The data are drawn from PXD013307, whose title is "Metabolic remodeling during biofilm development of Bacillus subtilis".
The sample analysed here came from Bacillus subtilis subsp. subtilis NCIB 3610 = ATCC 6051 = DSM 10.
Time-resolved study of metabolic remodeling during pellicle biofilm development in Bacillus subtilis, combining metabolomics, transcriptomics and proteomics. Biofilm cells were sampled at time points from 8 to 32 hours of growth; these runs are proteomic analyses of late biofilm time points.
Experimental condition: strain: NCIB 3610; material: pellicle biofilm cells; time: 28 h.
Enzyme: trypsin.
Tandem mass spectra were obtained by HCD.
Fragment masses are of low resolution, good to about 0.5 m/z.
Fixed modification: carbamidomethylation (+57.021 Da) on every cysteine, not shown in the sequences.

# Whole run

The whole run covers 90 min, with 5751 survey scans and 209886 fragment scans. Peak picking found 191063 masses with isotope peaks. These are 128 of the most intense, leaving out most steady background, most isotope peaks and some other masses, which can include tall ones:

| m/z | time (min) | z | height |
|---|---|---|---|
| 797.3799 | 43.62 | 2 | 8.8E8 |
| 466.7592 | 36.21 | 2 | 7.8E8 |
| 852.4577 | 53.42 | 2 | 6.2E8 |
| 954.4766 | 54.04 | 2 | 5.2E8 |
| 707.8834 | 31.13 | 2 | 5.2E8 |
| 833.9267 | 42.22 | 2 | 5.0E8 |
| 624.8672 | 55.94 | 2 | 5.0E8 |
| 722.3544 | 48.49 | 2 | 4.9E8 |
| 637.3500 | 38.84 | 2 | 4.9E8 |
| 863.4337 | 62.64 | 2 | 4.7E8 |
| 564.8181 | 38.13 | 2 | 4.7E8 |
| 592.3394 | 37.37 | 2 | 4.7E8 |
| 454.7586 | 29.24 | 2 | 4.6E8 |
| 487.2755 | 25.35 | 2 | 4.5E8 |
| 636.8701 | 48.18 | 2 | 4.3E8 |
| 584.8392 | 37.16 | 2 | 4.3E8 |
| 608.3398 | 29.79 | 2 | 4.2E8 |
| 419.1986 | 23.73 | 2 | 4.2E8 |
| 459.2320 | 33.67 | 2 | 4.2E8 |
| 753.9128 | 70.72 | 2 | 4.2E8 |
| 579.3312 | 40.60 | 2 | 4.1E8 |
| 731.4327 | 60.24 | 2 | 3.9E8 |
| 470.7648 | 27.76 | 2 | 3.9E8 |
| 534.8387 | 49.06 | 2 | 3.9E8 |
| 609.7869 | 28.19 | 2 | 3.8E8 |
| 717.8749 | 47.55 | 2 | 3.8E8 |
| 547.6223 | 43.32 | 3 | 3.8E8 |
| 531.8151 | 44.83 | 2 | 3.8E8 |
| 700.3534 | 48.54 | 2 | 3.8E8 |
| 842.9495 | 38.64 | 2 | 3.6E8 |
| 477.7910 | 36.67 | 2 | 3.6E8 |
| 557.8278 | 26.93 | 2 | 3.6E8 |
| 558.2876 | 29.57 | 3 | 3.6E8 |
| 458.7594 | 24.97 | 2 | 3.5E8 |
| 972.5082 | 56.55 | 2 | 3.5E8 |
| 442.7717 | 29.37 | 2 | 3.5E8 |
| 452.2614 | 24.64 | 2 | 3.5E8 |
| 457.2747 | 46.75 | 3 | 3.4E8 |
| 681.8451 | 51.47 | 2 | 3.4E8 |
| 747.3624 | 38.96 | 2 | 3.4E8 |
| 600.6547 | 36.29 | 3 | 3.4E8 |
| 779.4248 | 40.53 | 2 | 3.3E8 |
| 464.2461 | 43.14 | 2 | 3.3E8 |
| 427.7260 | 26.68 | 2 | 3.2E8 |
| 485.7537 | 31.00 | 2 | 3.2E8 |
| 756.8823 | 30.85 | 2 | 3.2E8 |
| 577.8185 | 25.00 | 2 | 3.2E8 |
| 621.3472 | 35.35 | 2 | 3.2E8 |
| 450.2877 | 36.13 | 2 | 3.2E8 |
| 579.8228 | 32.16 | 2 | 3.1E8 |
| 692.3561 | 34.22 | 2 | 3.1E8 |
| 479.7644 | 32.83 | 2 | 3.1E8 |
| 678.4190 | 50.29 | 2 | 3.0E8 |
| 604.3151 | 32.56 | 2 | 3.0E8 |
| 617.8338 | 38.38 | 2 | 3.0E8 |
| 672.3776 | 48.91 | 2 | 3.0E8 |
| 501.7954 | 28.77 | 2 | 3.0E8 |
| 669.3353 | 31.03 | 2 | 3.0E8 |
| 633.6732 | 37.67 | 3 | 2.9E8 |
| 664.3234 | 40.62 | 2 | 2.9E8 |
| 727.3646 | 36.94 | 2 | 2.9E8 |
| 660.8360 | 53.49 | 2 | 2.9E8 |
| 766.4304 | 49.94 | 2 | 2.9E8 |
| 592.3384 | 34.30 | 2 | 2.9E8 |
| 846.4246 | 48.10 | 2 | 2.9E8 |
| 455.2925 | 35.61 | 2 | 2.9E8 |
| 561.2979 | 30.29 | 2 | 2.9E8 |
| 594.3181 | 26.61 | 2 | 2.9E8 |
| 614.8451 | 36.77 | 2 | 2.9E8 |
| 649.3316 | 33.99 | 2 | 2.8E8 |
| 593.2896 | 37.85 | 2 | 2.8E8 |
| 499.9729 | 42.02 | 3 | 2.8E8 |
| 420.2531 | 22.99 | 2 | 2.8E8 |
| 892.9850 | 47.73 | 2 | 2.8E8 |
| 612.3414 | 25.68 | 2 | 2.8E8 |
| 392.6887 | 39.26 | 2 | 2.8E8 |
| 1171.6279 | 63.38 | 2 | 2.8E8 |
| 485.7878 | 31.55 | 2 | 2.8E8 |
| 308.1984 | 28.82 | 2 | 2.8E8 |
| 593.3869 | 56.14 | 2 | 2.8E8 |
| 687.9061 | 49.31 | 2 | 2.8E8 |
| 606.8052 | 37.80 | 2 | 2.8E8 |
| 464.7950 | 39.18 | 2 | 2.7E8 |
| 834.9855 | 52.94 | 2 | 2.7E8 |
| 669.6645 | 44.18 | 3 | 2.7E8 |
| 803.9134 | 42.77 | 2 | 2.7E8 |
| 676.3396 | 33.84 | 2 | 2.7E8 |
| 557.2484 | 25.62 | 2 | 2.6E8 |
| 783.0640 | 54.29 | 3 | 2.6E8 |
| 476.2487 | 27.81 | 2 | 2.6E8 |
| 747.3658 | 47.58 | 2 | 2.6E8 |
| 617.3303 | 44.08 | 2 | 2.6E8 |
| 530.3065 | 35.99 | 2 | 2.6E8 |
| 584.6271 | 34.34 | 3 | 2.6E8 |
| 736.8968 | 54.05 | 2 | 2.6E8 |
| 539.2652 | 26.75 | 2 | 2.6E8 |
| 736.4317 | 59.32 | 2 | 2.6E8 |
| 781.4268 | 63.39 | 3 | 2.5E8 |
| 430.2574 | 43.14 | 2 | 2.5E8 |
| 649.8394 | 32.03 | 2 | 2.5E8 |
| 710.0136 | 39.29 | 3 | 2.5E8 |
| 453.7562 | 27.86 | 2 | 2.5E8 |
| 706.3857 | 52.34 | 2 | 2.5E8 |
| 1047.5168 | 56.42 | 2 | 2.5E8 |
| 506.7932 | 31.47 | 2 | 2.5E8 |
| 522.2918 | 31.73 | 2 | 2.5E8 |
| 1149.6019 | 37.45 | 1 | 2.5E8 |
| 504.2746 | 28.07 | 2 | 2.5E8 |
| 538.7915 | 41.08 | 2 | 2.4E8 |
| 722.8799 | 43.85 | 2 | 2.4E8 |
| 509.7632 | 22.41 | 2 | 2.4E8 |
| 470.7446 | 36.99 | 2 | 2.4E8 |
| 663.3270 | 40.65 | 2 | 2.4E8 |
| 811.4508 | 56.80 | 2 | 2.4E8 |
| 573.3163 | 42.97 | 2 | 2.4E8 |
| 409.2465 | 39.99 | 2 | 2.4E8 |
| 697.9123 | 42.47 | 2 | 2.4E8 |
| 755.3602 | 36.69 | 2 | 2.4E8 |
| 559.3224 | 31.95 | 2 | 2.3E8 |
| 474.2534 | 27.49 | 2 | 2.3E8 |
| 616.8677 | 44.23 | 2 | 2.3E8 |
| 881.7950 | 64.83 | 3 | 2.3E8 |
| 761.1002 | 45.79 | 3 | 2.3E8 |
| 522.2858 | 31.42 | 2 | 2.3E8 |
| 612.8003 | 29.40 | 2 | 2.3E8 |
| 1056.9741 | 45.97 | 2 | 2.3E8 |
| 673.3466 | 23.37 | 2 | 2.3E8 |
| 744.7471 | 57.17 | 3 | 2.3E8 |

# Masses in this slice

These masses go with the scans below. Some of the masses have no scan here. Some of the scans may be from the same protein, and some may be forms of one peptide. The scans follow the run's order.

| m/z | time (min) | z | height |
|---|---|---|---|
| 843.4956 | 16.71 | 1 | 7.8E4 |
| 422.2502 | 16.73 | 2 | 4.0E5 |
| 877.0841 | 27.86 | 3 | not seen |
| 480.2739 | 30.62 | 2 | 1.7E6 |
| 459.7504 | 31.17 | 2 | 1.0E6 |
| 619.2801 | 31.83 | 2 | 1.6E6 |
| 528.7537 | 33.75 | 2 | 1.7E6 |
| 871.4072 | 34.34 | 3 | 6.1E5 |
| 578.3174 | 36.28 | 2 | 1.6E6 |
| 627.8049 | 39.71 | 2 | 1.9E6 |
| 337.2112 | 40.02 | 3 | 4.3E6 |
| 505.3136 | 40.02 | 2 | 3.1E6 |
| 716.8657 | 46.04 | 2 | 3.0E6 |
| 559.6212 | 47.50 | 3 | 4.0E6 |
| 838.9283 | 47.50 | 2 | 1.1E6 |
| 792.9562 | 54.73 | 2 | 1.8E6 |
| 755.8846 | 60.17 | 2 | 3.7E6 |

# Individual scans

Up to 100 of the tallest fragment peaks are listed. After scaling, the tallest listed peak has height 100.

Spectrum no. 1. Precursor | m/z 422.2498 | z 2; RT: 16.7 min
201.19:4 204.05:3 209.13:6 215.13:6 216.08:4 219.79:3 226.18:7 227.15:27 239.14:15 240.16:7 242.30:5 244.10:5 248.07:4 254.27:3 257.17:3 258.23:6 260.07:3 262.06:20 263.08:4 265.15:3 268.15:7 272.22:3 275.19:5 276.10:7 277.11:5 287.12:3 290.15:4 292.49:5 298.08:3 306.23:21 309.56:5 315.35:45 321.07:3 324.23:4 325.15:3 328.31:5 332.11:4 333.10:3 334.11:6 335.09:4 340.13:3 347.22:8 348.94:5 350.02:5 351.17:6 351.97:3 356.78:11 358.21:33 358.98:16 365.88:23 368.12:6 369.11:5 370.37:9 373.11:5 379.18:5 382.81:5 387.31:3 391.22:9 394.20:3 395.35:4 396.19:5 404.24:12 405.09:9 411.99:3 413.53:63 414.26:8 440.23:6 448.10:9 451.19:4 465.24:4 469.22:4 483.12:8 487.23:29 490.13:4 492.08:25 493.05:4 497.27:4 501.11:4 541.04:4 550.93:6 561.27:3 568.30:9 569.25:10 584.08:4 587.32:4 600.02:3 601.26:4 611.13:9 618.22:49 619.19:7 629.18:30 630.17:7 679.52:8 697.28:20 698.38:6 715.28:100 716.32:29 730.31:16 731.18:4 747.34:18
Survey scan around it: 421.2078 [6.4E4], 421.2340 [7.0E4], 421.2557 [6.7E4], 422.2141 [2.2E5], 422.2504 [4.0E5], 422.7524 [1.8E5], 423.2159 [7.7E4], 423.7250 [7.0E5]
Peak assignments: {"276.10": "y2 +EK", "347.22": "y3 +A", "448.10": "y4 +T", "561.27": "y5 +L", "618.22": "y6 +G", "715.28": "y7 +P", "358.21": "y7^2", "396.19": "b4", "497.27": "b5 +T", "568.30": "b6 +A", "697.28": "b7 +E", "209.13": "b2-17", "265.15": "b3-18", "379.18": "b4-17", "413.53": "precursor-18^2", "619.19": "y6 isotope", "716.32": "y7 isotope"}
Interpretation: KPGLTAEK
Confidence in the match: 99%
Competing matches: none found
Source protein: Polyketide synthase PksN (pksN, O31782)

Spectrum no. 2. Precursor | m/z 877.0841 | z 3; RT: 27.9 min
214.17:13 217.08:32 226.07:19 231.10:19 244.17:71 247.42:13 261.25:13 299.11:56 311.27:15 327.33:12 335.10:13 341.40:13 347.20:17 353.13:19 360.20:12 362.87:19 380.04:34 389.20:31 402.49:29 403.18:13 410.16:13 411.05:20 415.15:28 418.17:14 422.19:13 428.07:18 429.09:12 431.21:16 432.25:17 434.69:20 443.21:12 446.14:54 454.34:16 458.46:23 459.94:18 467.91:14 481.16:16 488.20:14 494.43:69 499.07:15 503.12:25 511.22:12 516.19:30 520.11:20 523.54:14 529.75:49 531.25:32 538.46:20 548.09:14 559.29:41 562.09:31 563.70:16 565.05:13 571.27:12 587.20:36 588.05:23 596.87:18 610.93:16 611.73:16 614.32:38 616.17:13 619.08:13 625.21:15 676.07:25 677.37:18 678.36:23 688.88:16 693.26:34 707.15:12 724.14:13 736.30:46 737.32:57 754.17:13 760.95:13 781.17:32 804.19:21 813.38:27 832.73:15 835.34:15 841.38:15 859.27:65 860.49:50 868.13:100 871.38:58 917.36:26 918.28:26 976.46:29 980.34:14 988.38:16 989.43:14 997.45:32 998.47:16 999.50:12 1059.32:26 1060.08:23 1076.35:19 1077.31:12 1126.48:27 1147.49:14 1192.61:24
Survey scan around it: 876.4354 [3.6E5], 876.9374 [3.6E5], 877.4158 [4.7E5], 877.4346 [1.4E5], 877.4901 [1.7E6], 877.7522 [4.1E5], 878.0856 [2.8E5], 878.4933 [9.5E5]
Peak assignments: {"244.17": "y2 +PK", "516.19": "y5 +SAN", "587.20": "y6 +A", "724.14": "y7 +H", "781.17": "y8 +G", "868.13": "y9 +S", "997.45": "y10 +E", "1126.48": "y11 +E", "614.32": "y12^2 +T", "428.07": "b4", "565.05": "b5 +H", "693.26": "b6 +Q", "347.20": "b6^2", "467.91": "b8^2 +QL", "1076.35": "b10 +AA", "226.07": "y2-18", "353.13": "b3-18", "917.36": "b8-17", "988.38": "b9-17", "214.17": "a2", "410.16": "b4-18 or y12^3", "871.38": "precursor-18^3", "998.47": "y10 isotope", "1077.31": "b10 isotope"}
Interpretation: QLEGHQQLAAYYTEESGHASANPK
Confidence in the match: 99%
Competing matches: none found
Source protein: Polyketide synthase PksN (pksN, O31782)

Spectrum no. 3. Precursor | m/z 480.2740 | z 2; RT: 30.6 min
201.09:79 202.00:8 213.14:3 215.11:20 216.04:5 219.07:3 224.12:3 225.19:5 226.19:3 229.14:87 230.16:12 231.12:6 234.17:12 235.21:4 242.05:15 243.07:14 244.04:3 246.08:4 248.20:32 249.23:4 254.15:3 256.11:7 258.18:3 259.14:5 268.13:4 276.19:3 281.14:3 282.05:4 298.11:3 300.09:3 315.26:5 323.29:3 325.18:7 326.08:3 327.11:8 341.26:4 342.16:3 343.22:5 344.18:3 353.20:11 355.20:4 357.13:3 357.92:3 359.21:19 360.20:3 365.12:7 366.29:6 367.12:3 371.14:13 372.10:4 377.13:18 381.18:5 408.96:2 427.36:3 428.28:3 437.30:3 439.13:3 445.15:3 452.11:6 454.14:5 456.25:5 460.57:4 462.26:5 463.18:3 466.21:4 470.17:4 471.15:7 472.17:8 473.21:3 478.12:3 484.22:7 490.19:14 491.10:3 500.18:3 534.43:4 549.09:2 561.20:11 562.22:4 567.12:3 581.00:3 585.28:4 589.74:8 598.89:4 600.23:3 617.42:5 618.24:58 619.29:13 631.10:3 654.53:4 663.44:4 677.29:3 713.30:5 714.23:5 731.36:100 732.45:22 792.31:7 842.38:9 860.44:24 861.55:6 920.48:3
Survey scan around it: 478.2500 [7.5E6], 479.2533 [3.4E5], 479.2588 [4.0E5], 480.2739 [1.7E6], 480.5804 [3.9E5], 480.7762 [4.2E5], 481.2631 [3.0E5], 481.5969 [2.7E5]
Peak assignments: {"248.20": "y2 +TK", "377.13": "y3 +E", "490.19": "y4 +I", "561.20": "y5 +A", "618.24": "y6 +G", "731.36": "y7 +L", "860.44": "y8 +E", "229.14": "b2 +VE", "470.17": "b5 +LGA", "359.21": "y3-18", "600.23": "y6-18", "842.38": "y8-18", "381.18": "b4-18", "201.09": "a2", "371.14": "a4", "491.10": "y4 isotope", "562.22": "y5 isotope", "619.29": "y6 isotope", "732.45": "y7 isotope", "861.55": "y8 isotope"}
Interpretation: VELGAIETK
Confidence in the match: 99%
Competing matches: none found
Source protein: Polyketide synthase PksN (pksN, O31782)

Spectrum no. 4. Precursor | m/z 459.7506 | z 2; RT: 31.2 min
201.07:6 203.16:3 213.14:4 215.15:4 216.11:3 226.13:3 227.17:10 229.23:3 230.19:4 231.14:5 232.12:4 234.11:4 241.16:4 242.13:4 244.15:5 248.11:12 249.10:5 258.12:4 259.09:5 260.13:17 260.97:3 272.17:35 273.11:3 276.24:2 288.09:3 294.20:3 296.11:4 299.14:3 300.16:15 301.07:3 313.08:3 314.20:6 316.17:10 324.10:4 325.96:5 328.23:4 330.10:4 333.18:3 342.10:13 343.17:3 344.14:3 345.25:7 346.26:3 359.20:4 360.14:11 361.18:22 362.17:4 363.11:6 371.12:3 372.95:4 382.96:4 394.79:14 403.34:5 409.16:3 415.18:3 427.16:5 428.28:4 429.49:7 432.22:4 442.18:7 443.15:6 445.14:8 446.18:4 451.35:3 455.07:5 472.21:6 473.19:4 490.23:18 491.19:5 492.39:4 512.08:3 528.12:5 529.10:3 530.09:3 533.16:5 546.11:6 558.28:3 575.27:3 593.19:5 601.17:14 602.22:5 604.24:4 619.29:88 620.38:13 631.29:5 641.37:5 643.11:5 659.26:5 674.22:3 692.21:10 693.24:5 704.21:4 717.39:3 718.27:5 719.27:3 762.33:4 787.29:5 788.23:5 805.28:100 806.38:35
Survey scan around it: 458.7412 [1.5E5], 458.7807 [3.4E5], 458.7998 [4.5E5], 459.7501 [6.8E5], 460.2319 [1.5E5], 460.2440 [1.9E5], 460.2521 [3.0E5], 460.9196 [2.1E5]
Peak assignments: {"260.13": "y2 +LK", "361.18": "y3 +T", "490.23": "y4 +E", "619.29": "y5 +E", "805.28": "y6 +W", "300.16": "b2 +IW", "558.28": "b4 +EE", "659.26": "b5 +T", "472.21": "y4-18", "272.17": "a2", "362.17": "y3 isotope", "491.19": "y4 isotope", "620.38": "y5 isotope", "806.38": "y6 isotope"}
Interpretation: IWEETLK
Confidence in the match: 99%
Competing matches: none found
Source protein: Polyketide synthase PksN (pksN, O31782)

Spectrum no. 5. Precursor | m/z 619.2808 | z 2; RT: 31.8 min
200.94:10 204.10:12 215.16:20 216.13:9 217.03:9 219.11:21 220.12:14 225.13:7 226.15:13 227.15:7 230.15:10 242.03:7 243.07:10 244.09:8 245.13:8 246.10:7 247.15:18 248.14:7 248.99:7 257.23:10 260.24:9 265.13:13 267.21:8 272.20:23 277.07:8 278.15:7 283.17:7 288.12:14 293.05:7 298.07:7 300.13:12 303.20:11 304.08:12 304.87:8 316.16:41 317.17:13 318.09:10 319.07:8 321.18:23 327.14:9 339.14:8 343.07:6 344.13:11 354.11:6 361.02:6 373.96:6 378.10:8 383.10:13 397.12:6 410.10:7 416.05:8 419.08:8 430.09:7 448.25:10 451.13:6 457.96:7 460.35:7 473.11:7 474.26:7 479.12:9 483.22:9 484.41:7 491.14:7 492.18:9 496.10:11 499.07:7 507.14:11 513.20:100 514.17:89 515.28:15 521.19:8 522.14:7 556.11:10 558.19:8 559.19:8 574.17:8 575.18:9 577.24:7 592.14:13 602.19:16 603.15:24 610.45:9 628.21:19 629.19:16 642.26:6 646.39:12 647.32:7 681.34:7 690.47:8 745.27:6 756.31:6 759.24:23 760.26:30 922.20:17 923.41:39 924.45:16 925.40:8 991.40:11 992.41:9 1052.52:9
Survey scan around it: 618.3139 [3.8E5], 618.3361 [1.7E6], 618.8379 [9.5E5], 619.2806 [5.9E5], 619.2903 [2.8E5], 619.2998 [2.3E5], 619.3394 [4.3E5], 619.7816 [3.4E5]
Peak assignments: {"288.12": "y2 +LR", "416.05": "y3 +Q", "513.20": "y4 +P", "628.21": "y5 +D", "759.24": "y6 +M", "316.16": "b3 +DAE", "479.12": "b4 +Y", "298.07": "b3-18", "592.14": "b5-18", "451.13": "a4", "610.45": "precursor-18^2"}
Interpretation: DAEYMDPQLR
Confidence in the match: 99%
Competing matches: none found
Source protein: Polyketide synthase PksN (pksN, O31782)

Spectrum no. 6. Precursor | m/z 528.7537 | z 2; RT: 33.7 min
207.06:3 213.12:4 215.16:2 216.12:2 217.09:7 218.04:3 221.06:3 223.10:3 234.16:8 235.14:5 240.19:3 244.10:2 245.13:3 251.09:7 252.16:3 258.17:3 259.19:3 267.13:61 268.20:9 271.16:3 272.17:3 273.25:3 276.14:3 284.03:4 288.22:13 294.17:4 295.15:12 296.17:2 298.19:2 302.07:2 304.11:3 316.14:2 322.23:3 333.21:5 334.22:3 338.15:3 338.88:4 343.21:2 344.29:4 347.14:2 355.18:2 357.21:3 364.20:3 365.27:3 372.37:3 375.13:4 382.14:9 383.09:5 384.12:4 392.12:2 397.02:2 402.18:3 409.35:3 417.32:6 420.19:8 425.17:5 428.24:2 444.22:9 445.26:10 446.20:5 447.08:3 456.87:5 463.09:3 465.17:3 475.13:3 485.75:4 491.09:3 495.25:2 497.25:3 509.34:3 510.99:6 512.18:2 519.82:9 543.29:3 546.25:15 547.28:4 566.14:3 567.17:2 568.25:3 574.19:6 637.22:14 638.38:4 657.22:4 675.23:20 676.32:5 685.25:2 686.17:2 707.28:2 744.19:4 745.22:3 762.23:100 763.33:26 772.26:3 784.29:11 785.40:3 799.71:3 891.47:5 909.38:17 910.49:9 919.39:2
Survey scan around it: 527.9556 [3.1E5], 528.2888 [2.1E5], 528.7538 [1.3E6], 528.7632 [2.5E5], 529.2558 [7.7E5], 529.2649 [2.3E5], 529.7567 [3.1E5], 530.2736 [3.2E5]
Peak assignments: {"288.22": "y2 +LR", "417.32": "y3 +E", "546.25": "y4 +E", "675.23": "y5 +E", "762.23": "y6 +S", "909.38": "y7 +F", "295.15": "b2 +FF", "382.14": "b3 +S", "364.20": "b3-18", "267.13": "a2", "519.82": "precursor-18^2", "547.28": "y4 isotope", "676.32": "y5 isotope", "763.33": "y6 isotope", "910.49": "y7 isotope"}
Interpretation: FFSEEELR
Confidence in the match: 99%
Competing matches: none found
Source protein: Polyketide synthase PksN (pksN, O31782)

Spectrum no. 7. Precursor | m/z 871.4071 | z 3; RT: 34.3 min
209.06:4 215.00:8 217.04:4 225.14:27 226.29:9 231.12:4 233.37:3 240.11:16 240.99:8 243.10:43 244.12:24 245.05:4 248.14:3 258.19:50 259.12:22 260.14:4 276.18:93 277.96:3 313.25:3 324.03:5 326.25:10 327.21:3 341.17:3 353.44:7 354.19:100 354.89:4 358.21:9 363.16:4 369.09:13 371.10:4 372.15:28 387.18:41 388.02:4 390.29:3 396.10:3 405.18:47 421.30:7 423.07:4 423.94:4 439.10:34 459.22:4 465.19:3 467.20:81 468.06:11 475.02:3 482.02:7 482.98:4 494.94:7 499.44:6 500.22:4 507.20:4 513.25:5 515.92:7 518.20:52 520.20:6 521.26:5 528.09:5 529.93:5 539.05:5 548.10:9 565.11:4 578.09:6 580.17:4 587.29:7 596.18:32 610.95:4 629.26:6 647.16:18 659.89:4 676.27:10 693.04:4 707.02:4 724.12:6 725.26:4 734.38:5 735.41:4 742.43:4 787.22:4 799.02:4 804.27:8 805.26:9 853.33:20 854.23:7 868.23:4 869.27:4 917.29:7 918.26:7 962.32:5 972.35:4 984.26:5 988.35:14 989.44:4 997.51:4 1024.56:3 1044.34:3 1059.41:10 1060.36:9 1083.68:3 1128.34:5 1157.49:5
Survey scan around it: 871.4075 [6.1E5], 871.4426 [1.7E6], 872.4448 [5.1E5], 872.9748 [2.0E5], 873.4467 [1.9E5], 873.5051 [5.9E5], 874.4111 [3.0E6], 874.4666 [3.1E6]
Against scan 2, this peptide measures about 17.03 Da lighter. Recurring here: that scan's y6 and y10. Shifted by that mass: scan 2's b5 to 548.10, b6 to 676.27, b10 to 1059.41.
Peak assignments: {"358.21": "y3 +NPK", "215.00": "y4^2 +A", "587.29": "y6 +AS", "997.51": "y10", "225.14": "b2 +(pyro)-QL", "354.19": "b3 +E", "548.10": "b5 +GH", "676.27": "b6 +Q", "804.27": "b7 +Q", "917.29": "b8 +L", "988.35": "b9 +A", "1059.41": "b10 +A", "326.25": "a3", "989.44": "b9 isotope"}
Interpretation: (pyro)-QLEGHQQLAAYYTEESGHASANPK
Confidence in the match: 99%
Competing matches: none found
Source protein: Polyketide synthase PksN (pksN, O31782)

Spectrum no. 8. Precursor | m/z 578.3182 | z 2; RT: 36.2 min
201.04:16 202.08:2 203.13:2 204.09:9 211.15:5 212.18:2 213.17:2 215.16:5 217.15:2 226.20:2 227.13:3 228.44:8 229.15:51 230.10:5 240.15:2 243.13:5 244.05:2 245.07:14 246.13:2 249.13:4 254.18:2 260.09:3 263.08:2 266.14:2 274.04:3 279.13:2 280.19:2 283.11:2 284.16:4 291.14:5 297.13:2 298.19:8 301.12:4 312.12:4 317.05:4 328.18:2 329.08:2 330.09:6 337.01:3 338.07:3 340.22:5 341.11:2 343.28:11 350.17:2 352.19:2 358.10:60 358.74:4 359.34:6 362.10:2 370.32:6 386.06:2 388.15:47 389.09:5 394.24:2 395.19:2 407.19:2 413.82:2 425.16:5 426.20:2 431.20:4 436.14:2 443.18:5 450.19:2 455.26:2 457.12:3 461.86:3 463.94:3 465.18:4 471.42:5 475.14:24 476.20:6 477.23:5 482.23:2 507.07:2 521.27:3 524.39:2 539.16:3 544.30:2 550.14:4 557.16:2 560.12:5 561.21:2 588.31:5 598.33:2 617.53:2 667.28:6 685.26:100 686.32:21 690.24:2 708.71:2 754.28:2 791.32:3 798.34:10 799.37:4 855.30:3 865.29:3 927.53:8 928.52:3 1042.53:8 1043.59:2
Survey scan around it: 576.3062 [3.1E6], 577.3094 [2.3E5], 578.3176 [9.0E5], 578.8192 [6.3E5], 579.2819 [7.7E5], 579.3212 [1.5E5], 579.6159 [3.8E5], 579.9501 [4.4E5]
Peak assignments: {"204.09": "y2 +GK", "291.14": "y3 +S", "388.15": "y4 +P", "475.14": "y5 +S", "588.31": "y6 +L", "685.26": "y7 +P", "343.28": "y7^2", "798.34": "y8 +L", "927.53": "y9 +E", "1042.53": "y10 +D", "229.15": "b2 +LD", "358.10": "b3 +E", "865.29": "b8", "211.15": "b2-18", "340.22": "b3-18", "550.14": "b5-18", "201.04": "a2", "330.09": "a3", "443.18": "a4", "389.09": "y4 isotope", "476.20": "y5 isotope", "686.32": "y7 isotope", "799.37": "y8 isotope", "928.52": "y9 isotope", "1043.59": "y10 isotope"}
Interpretation: LDELPLSPSGK
Confidence in the match: 99%
Competing matches: none found
Source protein: Polyketide synthase PksN (pksN, O31782)

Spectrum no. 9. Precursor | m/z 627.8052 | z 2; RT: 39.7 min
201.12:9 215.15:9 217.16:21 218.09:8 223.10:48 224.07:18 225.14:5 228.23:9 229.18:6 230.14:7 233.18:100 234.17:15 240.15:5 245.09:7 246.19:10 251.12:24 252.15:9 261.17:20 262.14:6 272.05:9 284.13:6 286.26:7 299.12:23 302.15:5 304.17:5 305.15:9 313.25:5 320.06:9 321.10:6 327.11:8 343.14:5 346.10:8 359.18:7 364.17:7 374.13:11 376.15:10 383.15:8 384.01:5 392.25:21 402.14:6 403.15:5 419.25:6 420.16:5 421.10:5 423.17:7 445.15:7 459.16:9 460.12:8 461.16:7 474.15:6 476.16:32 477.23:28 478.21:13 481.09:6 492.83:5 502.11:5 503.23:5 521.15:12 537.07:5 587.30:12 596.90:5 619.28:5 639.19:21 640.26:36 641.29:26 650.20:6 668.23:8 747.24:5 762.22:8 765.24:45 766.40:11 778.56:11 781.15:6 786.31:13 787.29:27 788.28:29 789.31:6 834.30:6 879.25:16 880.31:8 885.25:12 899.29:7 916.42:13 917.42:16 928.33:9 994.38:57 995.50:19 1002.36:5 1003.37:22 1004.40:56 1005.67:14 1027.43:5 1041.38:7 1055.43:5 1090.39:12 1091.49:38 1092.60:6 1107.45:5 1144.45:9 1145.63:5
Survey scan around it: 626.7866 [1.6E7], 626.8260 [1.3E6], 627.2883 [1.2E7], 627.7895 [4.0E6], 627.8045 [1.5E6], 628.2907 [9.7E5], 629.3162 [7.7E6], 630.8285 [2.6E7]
Peak assignments: {"305.15": "y3 +GTK", "392.25": "y4 +S", "521.15": "y5 +E", "668.23": "y6 +F", "765.24": "y7 +P", "879.25": "y8 +N", "994.38": "y9 +D", "1107.45": "y10 +I", "261.17": "b2 +FI", "376.15": "b3 +D", "587.30": "b5 +NP", "230.14": "y2-18", "503.23": "y5-18", "650.20": "y6-18", "747.24": "y7-18", "1091.49": "b10-17", "233.18": "a2", "374.13": "y4-18 or y7-18^2", "1090.39": "b10-18 or y10-17", "766.40": "y7 isotope", "880.31": "y8 isotope", "995.50": "y9 isotope", "1092.60": "b10-17 isotope"}
Interpretation: FIDNPFESGTK
Confidence in the match: 99%
Competing matches: none found
Source protein: Polyketide synthase PksN (pksN, O31782)

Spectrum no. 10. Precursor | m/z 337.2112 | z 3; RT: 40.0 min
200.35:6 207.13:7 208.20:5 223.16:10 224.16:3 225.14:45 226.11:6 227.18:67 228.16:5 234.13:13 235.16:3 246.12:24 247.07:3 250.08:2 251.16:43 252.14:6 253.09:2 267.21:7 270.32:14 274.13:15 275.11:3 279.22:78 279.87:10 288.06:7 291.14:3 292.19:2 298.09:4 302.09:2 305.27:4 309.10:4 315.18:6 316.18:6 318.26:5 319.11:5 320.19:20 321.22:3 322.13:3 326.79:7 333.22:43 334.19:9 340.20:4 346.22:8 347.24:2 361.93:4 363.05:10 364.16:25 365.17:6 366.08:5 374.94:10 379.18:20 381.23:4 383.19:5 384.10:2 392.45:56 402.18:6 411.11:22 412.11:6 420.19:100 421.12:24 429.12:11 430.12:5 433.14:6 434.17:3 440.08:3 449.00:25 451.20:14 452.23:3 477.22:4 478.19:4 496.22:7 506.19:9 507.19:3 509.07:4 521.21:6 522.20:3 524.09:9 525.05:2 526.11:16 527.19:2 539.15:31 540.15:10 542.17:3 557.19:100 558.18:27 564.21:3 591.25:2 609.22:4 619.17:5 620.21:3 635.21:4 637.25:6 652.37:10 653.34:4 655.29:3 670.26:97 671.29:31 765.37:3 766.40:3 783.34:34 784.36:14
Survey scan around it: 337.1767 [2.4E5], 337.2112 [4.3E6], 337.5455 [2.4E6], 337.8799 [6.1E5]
Peak assignments: {"333.22": "y2 +WK", "420.19": "y3 +S", "557.19": "y4 +H", "279.22": "y4^2", "670.26": "y5 +L", "783.34": "y6 +L", "392.45": "y6^2", "449.00": "y7^2 +L", "340.20": "b3 +LLL", "270.32": "y4-18^2", "227.18": "b2 or b4^2", "421.12": "y3 isotope", "558.18": "y4 isotope", "671.29": "y5 isotope", "784.36": "y6 isotope"}
Interpretation: LLLLHSWK
Confidence in the match: 99%
Competing matches: none found
Source protein: Polyketide synthase PksN (pksN, O31782)

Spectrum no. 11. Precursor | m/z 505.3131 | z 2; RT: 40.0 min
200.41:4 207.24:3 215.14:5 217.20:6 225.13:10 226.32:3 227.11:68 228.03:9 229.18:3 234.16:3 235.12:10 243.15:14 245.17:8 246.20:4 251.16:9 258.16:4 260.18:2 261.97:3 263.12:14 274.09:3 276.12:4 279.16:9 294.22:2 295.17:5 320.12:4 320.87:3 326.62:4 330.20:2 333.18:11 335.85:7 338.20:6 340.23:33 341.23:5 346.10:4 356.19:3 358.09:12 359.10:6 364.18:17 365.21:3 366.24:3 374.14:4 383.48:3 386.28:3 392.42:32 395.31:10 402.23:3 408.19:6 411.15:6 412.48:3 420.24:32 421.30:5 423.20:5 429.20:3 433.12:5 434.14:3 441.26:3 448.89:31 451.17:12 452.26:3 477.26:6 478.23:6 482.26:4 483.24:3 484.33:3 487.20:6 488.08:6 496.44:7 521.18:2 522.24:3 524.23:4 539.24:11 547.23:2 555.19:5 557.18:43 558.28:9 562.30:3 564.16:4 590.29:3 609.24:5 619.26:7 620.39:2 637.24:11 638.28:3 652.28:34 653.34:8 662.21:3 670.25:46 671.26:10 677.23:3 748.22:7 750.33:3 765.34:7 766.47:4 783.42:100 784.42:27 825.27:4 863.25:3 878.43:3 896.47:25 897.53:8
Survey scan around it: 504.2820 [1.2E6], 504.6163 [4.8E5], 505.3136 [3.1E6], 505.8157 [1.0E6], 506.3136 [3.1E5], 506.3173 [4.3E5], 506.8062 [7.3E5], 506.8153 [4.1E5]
The same neutral mass as scan 10, in a different charge state and at about the same time. Recurring here: scan 10's y2, y3, y4, y4^2, y5, y6, y6^2 and y7^2.
Peak assignments: {"333.18": "y2 +WK", "420.24": "y3 +S", "557.18": "y4 +H", "279.16": "y4^2", "670.25": "y5 +L", "783.42": "y6 +L", "392.42": "y6^2", "896.47": "y7 +L", "448.89": "y7^2", "227.11": "b2 +LL", "340.23": "b3 +L", "590.29": "b5 +LH", "539.24": "y4-18", "878.43": "y7-18", "421.30": "y3 isotope", "558.28": "y4 isotope", "671.26": "y5 isotope", "784.42": "y6 isotope", "897.53": "y7 isotope"}
Interpretation: LLLLHSWK
Confidence in the match: 99%
Competing matches: none found
Source protein: Polyketide synthase PksN (pksN, O31782)

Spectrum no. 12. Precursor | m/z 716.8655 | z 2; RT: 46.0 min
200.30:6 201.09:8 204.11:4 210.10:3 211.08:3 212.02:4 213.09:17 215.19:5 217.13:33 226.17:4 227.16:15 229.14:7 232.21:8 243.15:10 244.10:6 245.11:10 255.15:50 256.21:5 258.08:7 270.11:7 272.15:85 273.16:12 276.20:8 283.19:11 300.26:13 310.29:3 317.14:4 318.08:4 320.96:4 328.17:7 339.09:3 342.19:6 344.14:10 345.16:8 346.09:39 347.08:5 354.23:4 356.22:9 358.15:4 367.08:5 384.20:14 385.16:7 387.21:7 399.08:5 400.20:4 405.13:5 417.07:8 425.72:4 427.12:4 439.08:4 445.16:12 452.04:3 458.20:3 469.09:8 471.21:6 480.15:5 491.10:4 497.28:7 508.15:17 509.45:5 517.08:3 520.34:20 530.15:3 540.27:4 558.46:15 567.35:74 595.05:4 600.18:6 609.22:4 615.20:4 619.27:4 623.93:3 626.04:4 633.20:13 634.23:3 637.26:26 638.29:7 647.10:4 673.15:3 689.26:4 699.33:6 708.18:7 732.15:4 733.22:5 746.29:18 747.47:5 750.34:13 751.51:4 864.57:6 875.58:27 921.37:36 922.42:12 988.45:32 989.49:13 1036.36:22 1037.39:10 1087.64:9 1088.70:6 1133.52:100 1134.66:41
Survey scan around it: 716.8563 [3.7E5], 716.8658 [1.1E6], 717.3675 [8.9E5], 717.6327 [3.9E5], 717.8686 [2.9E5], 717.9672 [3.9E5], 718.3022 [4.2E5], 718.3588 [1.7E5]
Peak assignments: {"232.21": "y2 +GR", "345.16": "y3 +L", "508.15": "y4 +Y", "637.26": "y5 +E", "750.34": "y6 +I", "921.37": "y8 +GN", "1036.36": "y9 +D", "1133.52": "y10 +P", "567.35": "y10^2", "300.26": "b2 +WL", "328.17": "y3-17", "619.27": "y5-18", "272.15": "a2", "638.29": "y5 isotope", "751.51": "y6 isotope", "922.42": "y8 isotope", "1037.39": "y9 isotope", "1134.66": "y10 isotope"}
Interpretation: WLPDGNIEYLGR
Confidence in the match: 99%
Competing matches: none found
Source protein: Polyketide synthase PksN (pksN, O31782) (or a close relative)

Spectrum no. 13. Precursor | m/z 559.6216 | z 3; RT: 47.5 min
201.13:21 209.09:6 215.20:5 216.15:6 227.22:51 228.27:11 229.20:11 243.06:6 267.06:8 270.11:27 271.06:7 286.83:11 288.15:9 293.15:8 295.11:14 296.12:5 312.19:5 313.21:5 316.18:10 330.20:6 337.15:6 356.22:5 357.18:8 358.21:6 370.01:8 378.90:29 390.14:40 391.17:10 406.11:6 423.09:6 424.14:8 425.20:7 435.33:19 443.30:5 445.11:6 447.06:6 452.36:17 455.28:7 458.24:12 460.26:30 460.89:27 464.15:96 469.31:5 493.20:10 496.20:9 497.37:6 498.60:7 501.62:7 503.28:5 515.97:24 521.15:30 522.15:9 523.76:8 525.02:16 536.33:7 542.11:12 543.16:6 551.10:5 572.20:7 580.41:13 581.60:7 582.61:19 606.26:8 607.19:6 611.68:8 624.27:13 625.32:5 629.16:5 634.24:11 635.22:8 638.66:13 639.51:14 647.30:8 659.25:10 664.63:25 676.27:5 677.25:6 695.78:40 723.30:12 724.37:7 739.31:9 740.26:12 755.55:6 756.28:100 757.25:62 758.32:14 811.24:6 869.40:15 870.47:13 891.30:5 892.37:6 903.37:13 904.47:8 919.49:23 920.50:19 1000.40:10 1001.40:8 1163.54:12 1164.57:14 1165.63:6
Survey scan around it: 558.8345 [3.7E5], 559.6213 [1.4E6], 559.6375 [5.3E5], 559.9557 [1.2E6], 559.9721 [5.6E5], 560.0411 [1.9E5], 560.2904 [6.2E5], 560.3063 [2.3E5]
Peak assignments: {"572.20": "y4", "286.83": "y4^2", "659.25": "y5 +S", "756.28": "y6 +P", "378.90": "y6^2", "869.40": "y7 +I", "1000.40": "y8 +M", "1163.54": "y9 +Y", "582.61": "y9^2", "647.30": "y10^2 +E", "464.15": "y11^3 +P", "677.25": "b6", "739.31": "y6-17", "496.20": "b5-18", "903.37": "b8-18", "452.36": "b8-18^2", "357.18": "a4", "270.11": "b3-18 or y2-18", "288.15": "y2 or b3", "435.33": "y3 or y7^2", "695.78": "y11^2 or b12^2", "757.25": "y6 isotope", "904.47": "b8-18 isotope"}
Interpretation: SSLPEYMIPSHFIR
Confidence in the match: 99%
Competing matches: none found
Source protein: Polyketide synthase PksN (pksN, O31782)

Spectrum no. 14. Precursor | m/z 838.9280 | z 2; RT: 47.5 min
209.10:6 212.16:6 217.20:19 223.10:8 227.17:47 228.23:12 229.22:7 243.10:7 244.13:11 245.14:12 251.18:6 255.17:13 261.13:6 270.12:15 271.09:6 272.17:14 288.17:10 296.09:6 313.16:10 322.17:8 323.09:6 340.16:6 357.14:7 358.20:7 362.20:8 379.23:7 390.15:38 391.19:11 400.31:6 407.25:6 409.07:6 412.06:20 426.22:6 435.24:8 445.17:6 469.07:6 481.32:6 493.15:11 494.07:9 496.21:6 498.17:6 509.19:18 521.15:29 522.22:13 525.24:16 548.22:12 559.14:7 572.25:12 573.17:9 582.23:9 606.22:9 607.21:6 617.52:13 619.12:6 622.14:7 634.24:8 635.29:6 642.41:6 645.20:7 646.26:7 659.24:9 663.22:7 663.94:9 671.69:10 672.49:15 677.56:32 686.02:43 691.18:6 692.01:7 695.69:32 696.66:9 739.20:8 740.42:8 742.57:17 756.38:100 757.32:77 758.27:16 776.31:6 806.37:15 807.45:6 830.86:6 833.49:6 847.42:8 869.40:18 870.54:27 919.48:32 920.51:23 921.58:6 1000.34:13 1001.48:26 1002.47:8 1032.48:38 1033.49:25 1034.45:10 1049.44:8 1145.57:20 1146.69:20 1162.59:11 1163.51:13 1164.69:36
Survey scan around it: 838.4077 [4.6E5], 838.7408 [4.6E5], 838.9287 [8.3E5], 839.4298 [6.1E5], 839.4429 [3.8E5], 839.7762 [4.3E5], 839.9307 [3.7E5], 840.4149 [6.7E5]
Same neutral mass as scan 13, in a different charge state and at about the same time. Recurring here: that scan's b6, y4, y6, y7, y9 and y9^2.
Peak assignments: {"435.24": "y3 +FIR", "572.25": "y4 +H", "756.38": "y6 +PS", "869.40": "y7 +I", "1163.51": "y9 +YM", "582.23": "y9^2", "677.56": "b6", "642.41": "y5-17", "1145.57": "y9-18", "496.21": "b5-18", "357.14": "a4", "270.12": "b3-18 or y2-18", "288.17": "b3 or y2", "659.24": "y5 or b6-18", "695.69": "y11^2 or b12^2", "1000.34": "y8 or b9-18"}
Interpretation: SSLPEYMIPSHFIR
Confidence in the match: 99%
Competing matches: none found
Source protein: Polyketide synthase PksN (pksN, O31782)

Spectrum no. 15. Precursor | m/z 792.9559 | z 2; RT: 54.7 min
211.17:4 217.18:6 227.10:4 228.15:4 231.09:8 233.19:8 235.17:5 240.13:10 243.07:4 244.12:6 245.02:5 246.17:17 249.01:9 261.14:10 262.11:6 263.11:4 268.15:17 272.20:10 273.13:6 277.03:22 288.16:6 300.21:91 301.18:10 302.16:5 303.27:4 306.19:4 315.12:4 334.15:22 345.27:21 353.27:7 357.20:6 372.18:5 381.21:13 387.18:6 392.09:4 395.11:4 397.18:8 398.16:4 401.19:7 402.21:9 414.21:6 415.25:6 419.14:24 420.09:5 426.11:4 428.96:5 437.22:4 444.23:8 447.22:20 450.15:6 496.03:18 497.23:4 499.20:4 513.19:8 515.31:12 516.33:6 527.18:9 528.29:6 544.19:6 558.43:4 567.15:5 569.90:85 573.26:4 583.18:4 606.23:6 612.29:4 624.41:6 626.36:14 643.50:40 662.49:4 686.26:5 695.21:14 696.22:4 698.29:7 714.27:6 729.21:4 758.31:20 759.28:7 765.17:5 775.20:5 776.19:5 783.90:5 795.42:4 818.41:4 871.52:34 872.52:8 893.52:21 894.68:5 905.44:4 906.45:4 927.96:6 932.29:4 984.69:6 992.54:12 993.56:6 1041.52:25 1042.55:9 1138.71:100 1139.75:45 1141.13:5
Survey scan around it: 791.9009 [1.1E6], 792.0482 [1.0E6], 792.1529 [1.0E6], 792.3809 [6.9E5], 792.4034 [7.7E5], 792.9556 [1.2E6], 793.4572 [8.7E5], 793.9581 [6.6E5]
Peak assignments: {"246.17": "y2 +VK", "345.27": "y3 +V", "444.23": "y4 +V", "515.31": "y5 +A", "758.31": "y7 +DQ", "871.52": "y8 +L", "984.69": "y9 +I", "1041.52": "y10 +G", "1138.71": "y11 +P", "569.90": "y11^2", "300.21": "b3 +LGE", "447.22": "b4 +F", "544.19": "b5 +P", "228.15": "y2-18", "626.36": "y6-17", "272.20": "a3", "419.14": "a4", "573.26": "a6", "643.50": "y6 or y12^2", "759.28": "y7 isotope", "872.52": "y8 isotope", "1042.55": "y10 isotope", "1139.75": "y11 isotope"}
Interpretation: LGEFPGILDQAVVVK
Confidence in the match: 99%
Competing matches: none found
Source protein: Polyketide synthase PksN (pksN, O31782)

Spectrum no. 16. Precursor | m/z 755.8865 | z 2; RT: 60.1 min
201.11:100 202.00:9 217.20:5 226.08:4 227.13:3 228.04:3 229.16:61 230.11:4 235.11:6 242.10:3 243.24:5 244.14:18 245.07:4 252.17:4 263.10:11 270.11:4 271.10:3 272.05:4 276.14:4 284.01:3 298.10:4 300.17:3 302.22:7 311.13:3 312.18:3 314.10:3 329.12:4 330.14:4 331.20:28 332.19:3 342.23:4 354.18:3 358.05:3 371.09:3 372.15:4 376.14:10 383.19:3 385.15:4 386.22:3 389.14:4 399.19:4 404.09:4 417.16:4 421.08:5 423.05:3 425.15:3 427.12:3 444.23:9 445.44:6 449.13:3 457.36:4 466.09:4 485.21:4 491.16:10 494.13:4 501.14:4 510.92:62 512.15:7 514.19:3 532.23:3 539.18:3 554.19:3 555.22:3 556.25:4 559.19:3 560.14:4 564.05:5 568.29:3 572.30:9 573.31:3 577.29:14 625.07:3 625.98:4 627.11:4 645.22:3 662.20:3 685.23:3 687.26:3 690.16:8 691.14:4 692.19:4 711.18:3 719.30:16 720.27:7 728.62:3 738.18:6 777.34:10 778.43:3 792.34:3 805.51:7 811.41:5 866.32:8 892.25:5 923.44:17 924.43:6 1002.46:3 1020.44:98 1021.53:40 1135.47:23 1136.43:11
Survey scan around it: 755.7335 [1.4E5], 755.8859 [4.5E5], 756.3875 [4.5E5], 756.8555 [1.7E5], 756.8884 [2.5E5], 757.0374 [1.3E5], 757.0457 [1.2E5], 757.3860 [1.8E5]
Peak assignments: {"244.14": "y2 +PK", "331.20": "y3 +S", "444.23": "y4 +I", "572.30": "y5 +Q", "719.30": "y6 +F", "866.32": "y7 +F", "923.44": "y8 +G", "1020.44": "y9 +P", "510.92": "y9^2", "1135.47": "y10 +D", "229.16": "b2 +DL", "376.14": "b3 +F", "491.16": "b4 +D", "645.22": "b6 +PG", "792.34": "b7 +F", "226.08": "y2-18", "314.10": "y3-17", "1002.46": "y9-18", "358.05": "b3-18", "201.11": "a2", "573.31": "y5 isotope", "720.27": "y6 isotope", "924.43": "y8 isotope", "1021.53": "y9 isotope", "1136.43": "y10 isotope"}
Interpretation: DLFDPGFFQISPK
Confidence in the match: 99%
Competing matches: none found
Source protein: Polyketide synthase PksN (pksN, O31782)

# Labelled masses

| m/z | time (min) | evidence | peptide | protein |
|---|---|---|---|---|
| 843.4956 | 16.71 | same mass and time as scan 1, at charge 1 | KPGLTAEK | pksN |
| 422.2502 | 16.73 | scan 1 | KPGLTAEK | pksN |
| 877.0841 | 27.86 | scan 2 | QLEGHQQLAAYYTEESGHASANPK | pksN |
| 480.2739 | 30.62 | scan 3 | VELGAIETK | pksN |
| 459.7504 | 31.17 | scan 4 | IWEETLK | pksN |
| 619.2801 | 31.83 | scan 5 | DAEYMDPQLR | pksN |
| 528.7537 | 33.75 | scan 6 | FFSEEELR | pksN |
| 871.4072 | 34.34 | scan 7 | (pyro)-QLEGHQQLAAYYTEESGHASANPK | pksN |
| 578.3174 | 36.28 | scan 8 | LDELPLSPSGK | pksN |
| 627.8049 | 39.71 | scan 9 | FIDNPFESGTK | pksN |
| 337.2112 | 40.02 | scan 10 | LLLLHSWK | pksN |
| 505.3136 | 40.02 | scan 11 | LLLLHSWK | pksN |
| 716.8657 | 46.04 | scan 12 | WLPDGNIEYLGR | pksN (or a close relative) |
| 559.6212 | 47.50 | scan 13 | SSLPEYMIPSHFIR | pksN |
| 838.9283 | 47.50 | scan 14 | SSLPEYMIPSHFIR | pksN |
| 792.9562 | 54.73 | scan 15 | LGEFPGILDQAVVVK | pksN |
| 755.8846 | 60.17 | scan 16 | DLFDPGFFQISPK | pksN |

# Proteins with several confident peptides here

- Scans 1, 2, 3, 4, 5, 6, 7, 8, 9, 10, 11, 12, 13, 14, 15 and 16: 13 peptides of Polyketide synthase PksN (pksN, O31782). These scans cover residues 832-850, 860-871, 883-930, 938-962, 995-1001, 1123-1130 and 1155-1185 of its 5488 residues. 1 of the peptides could also come from a close relative.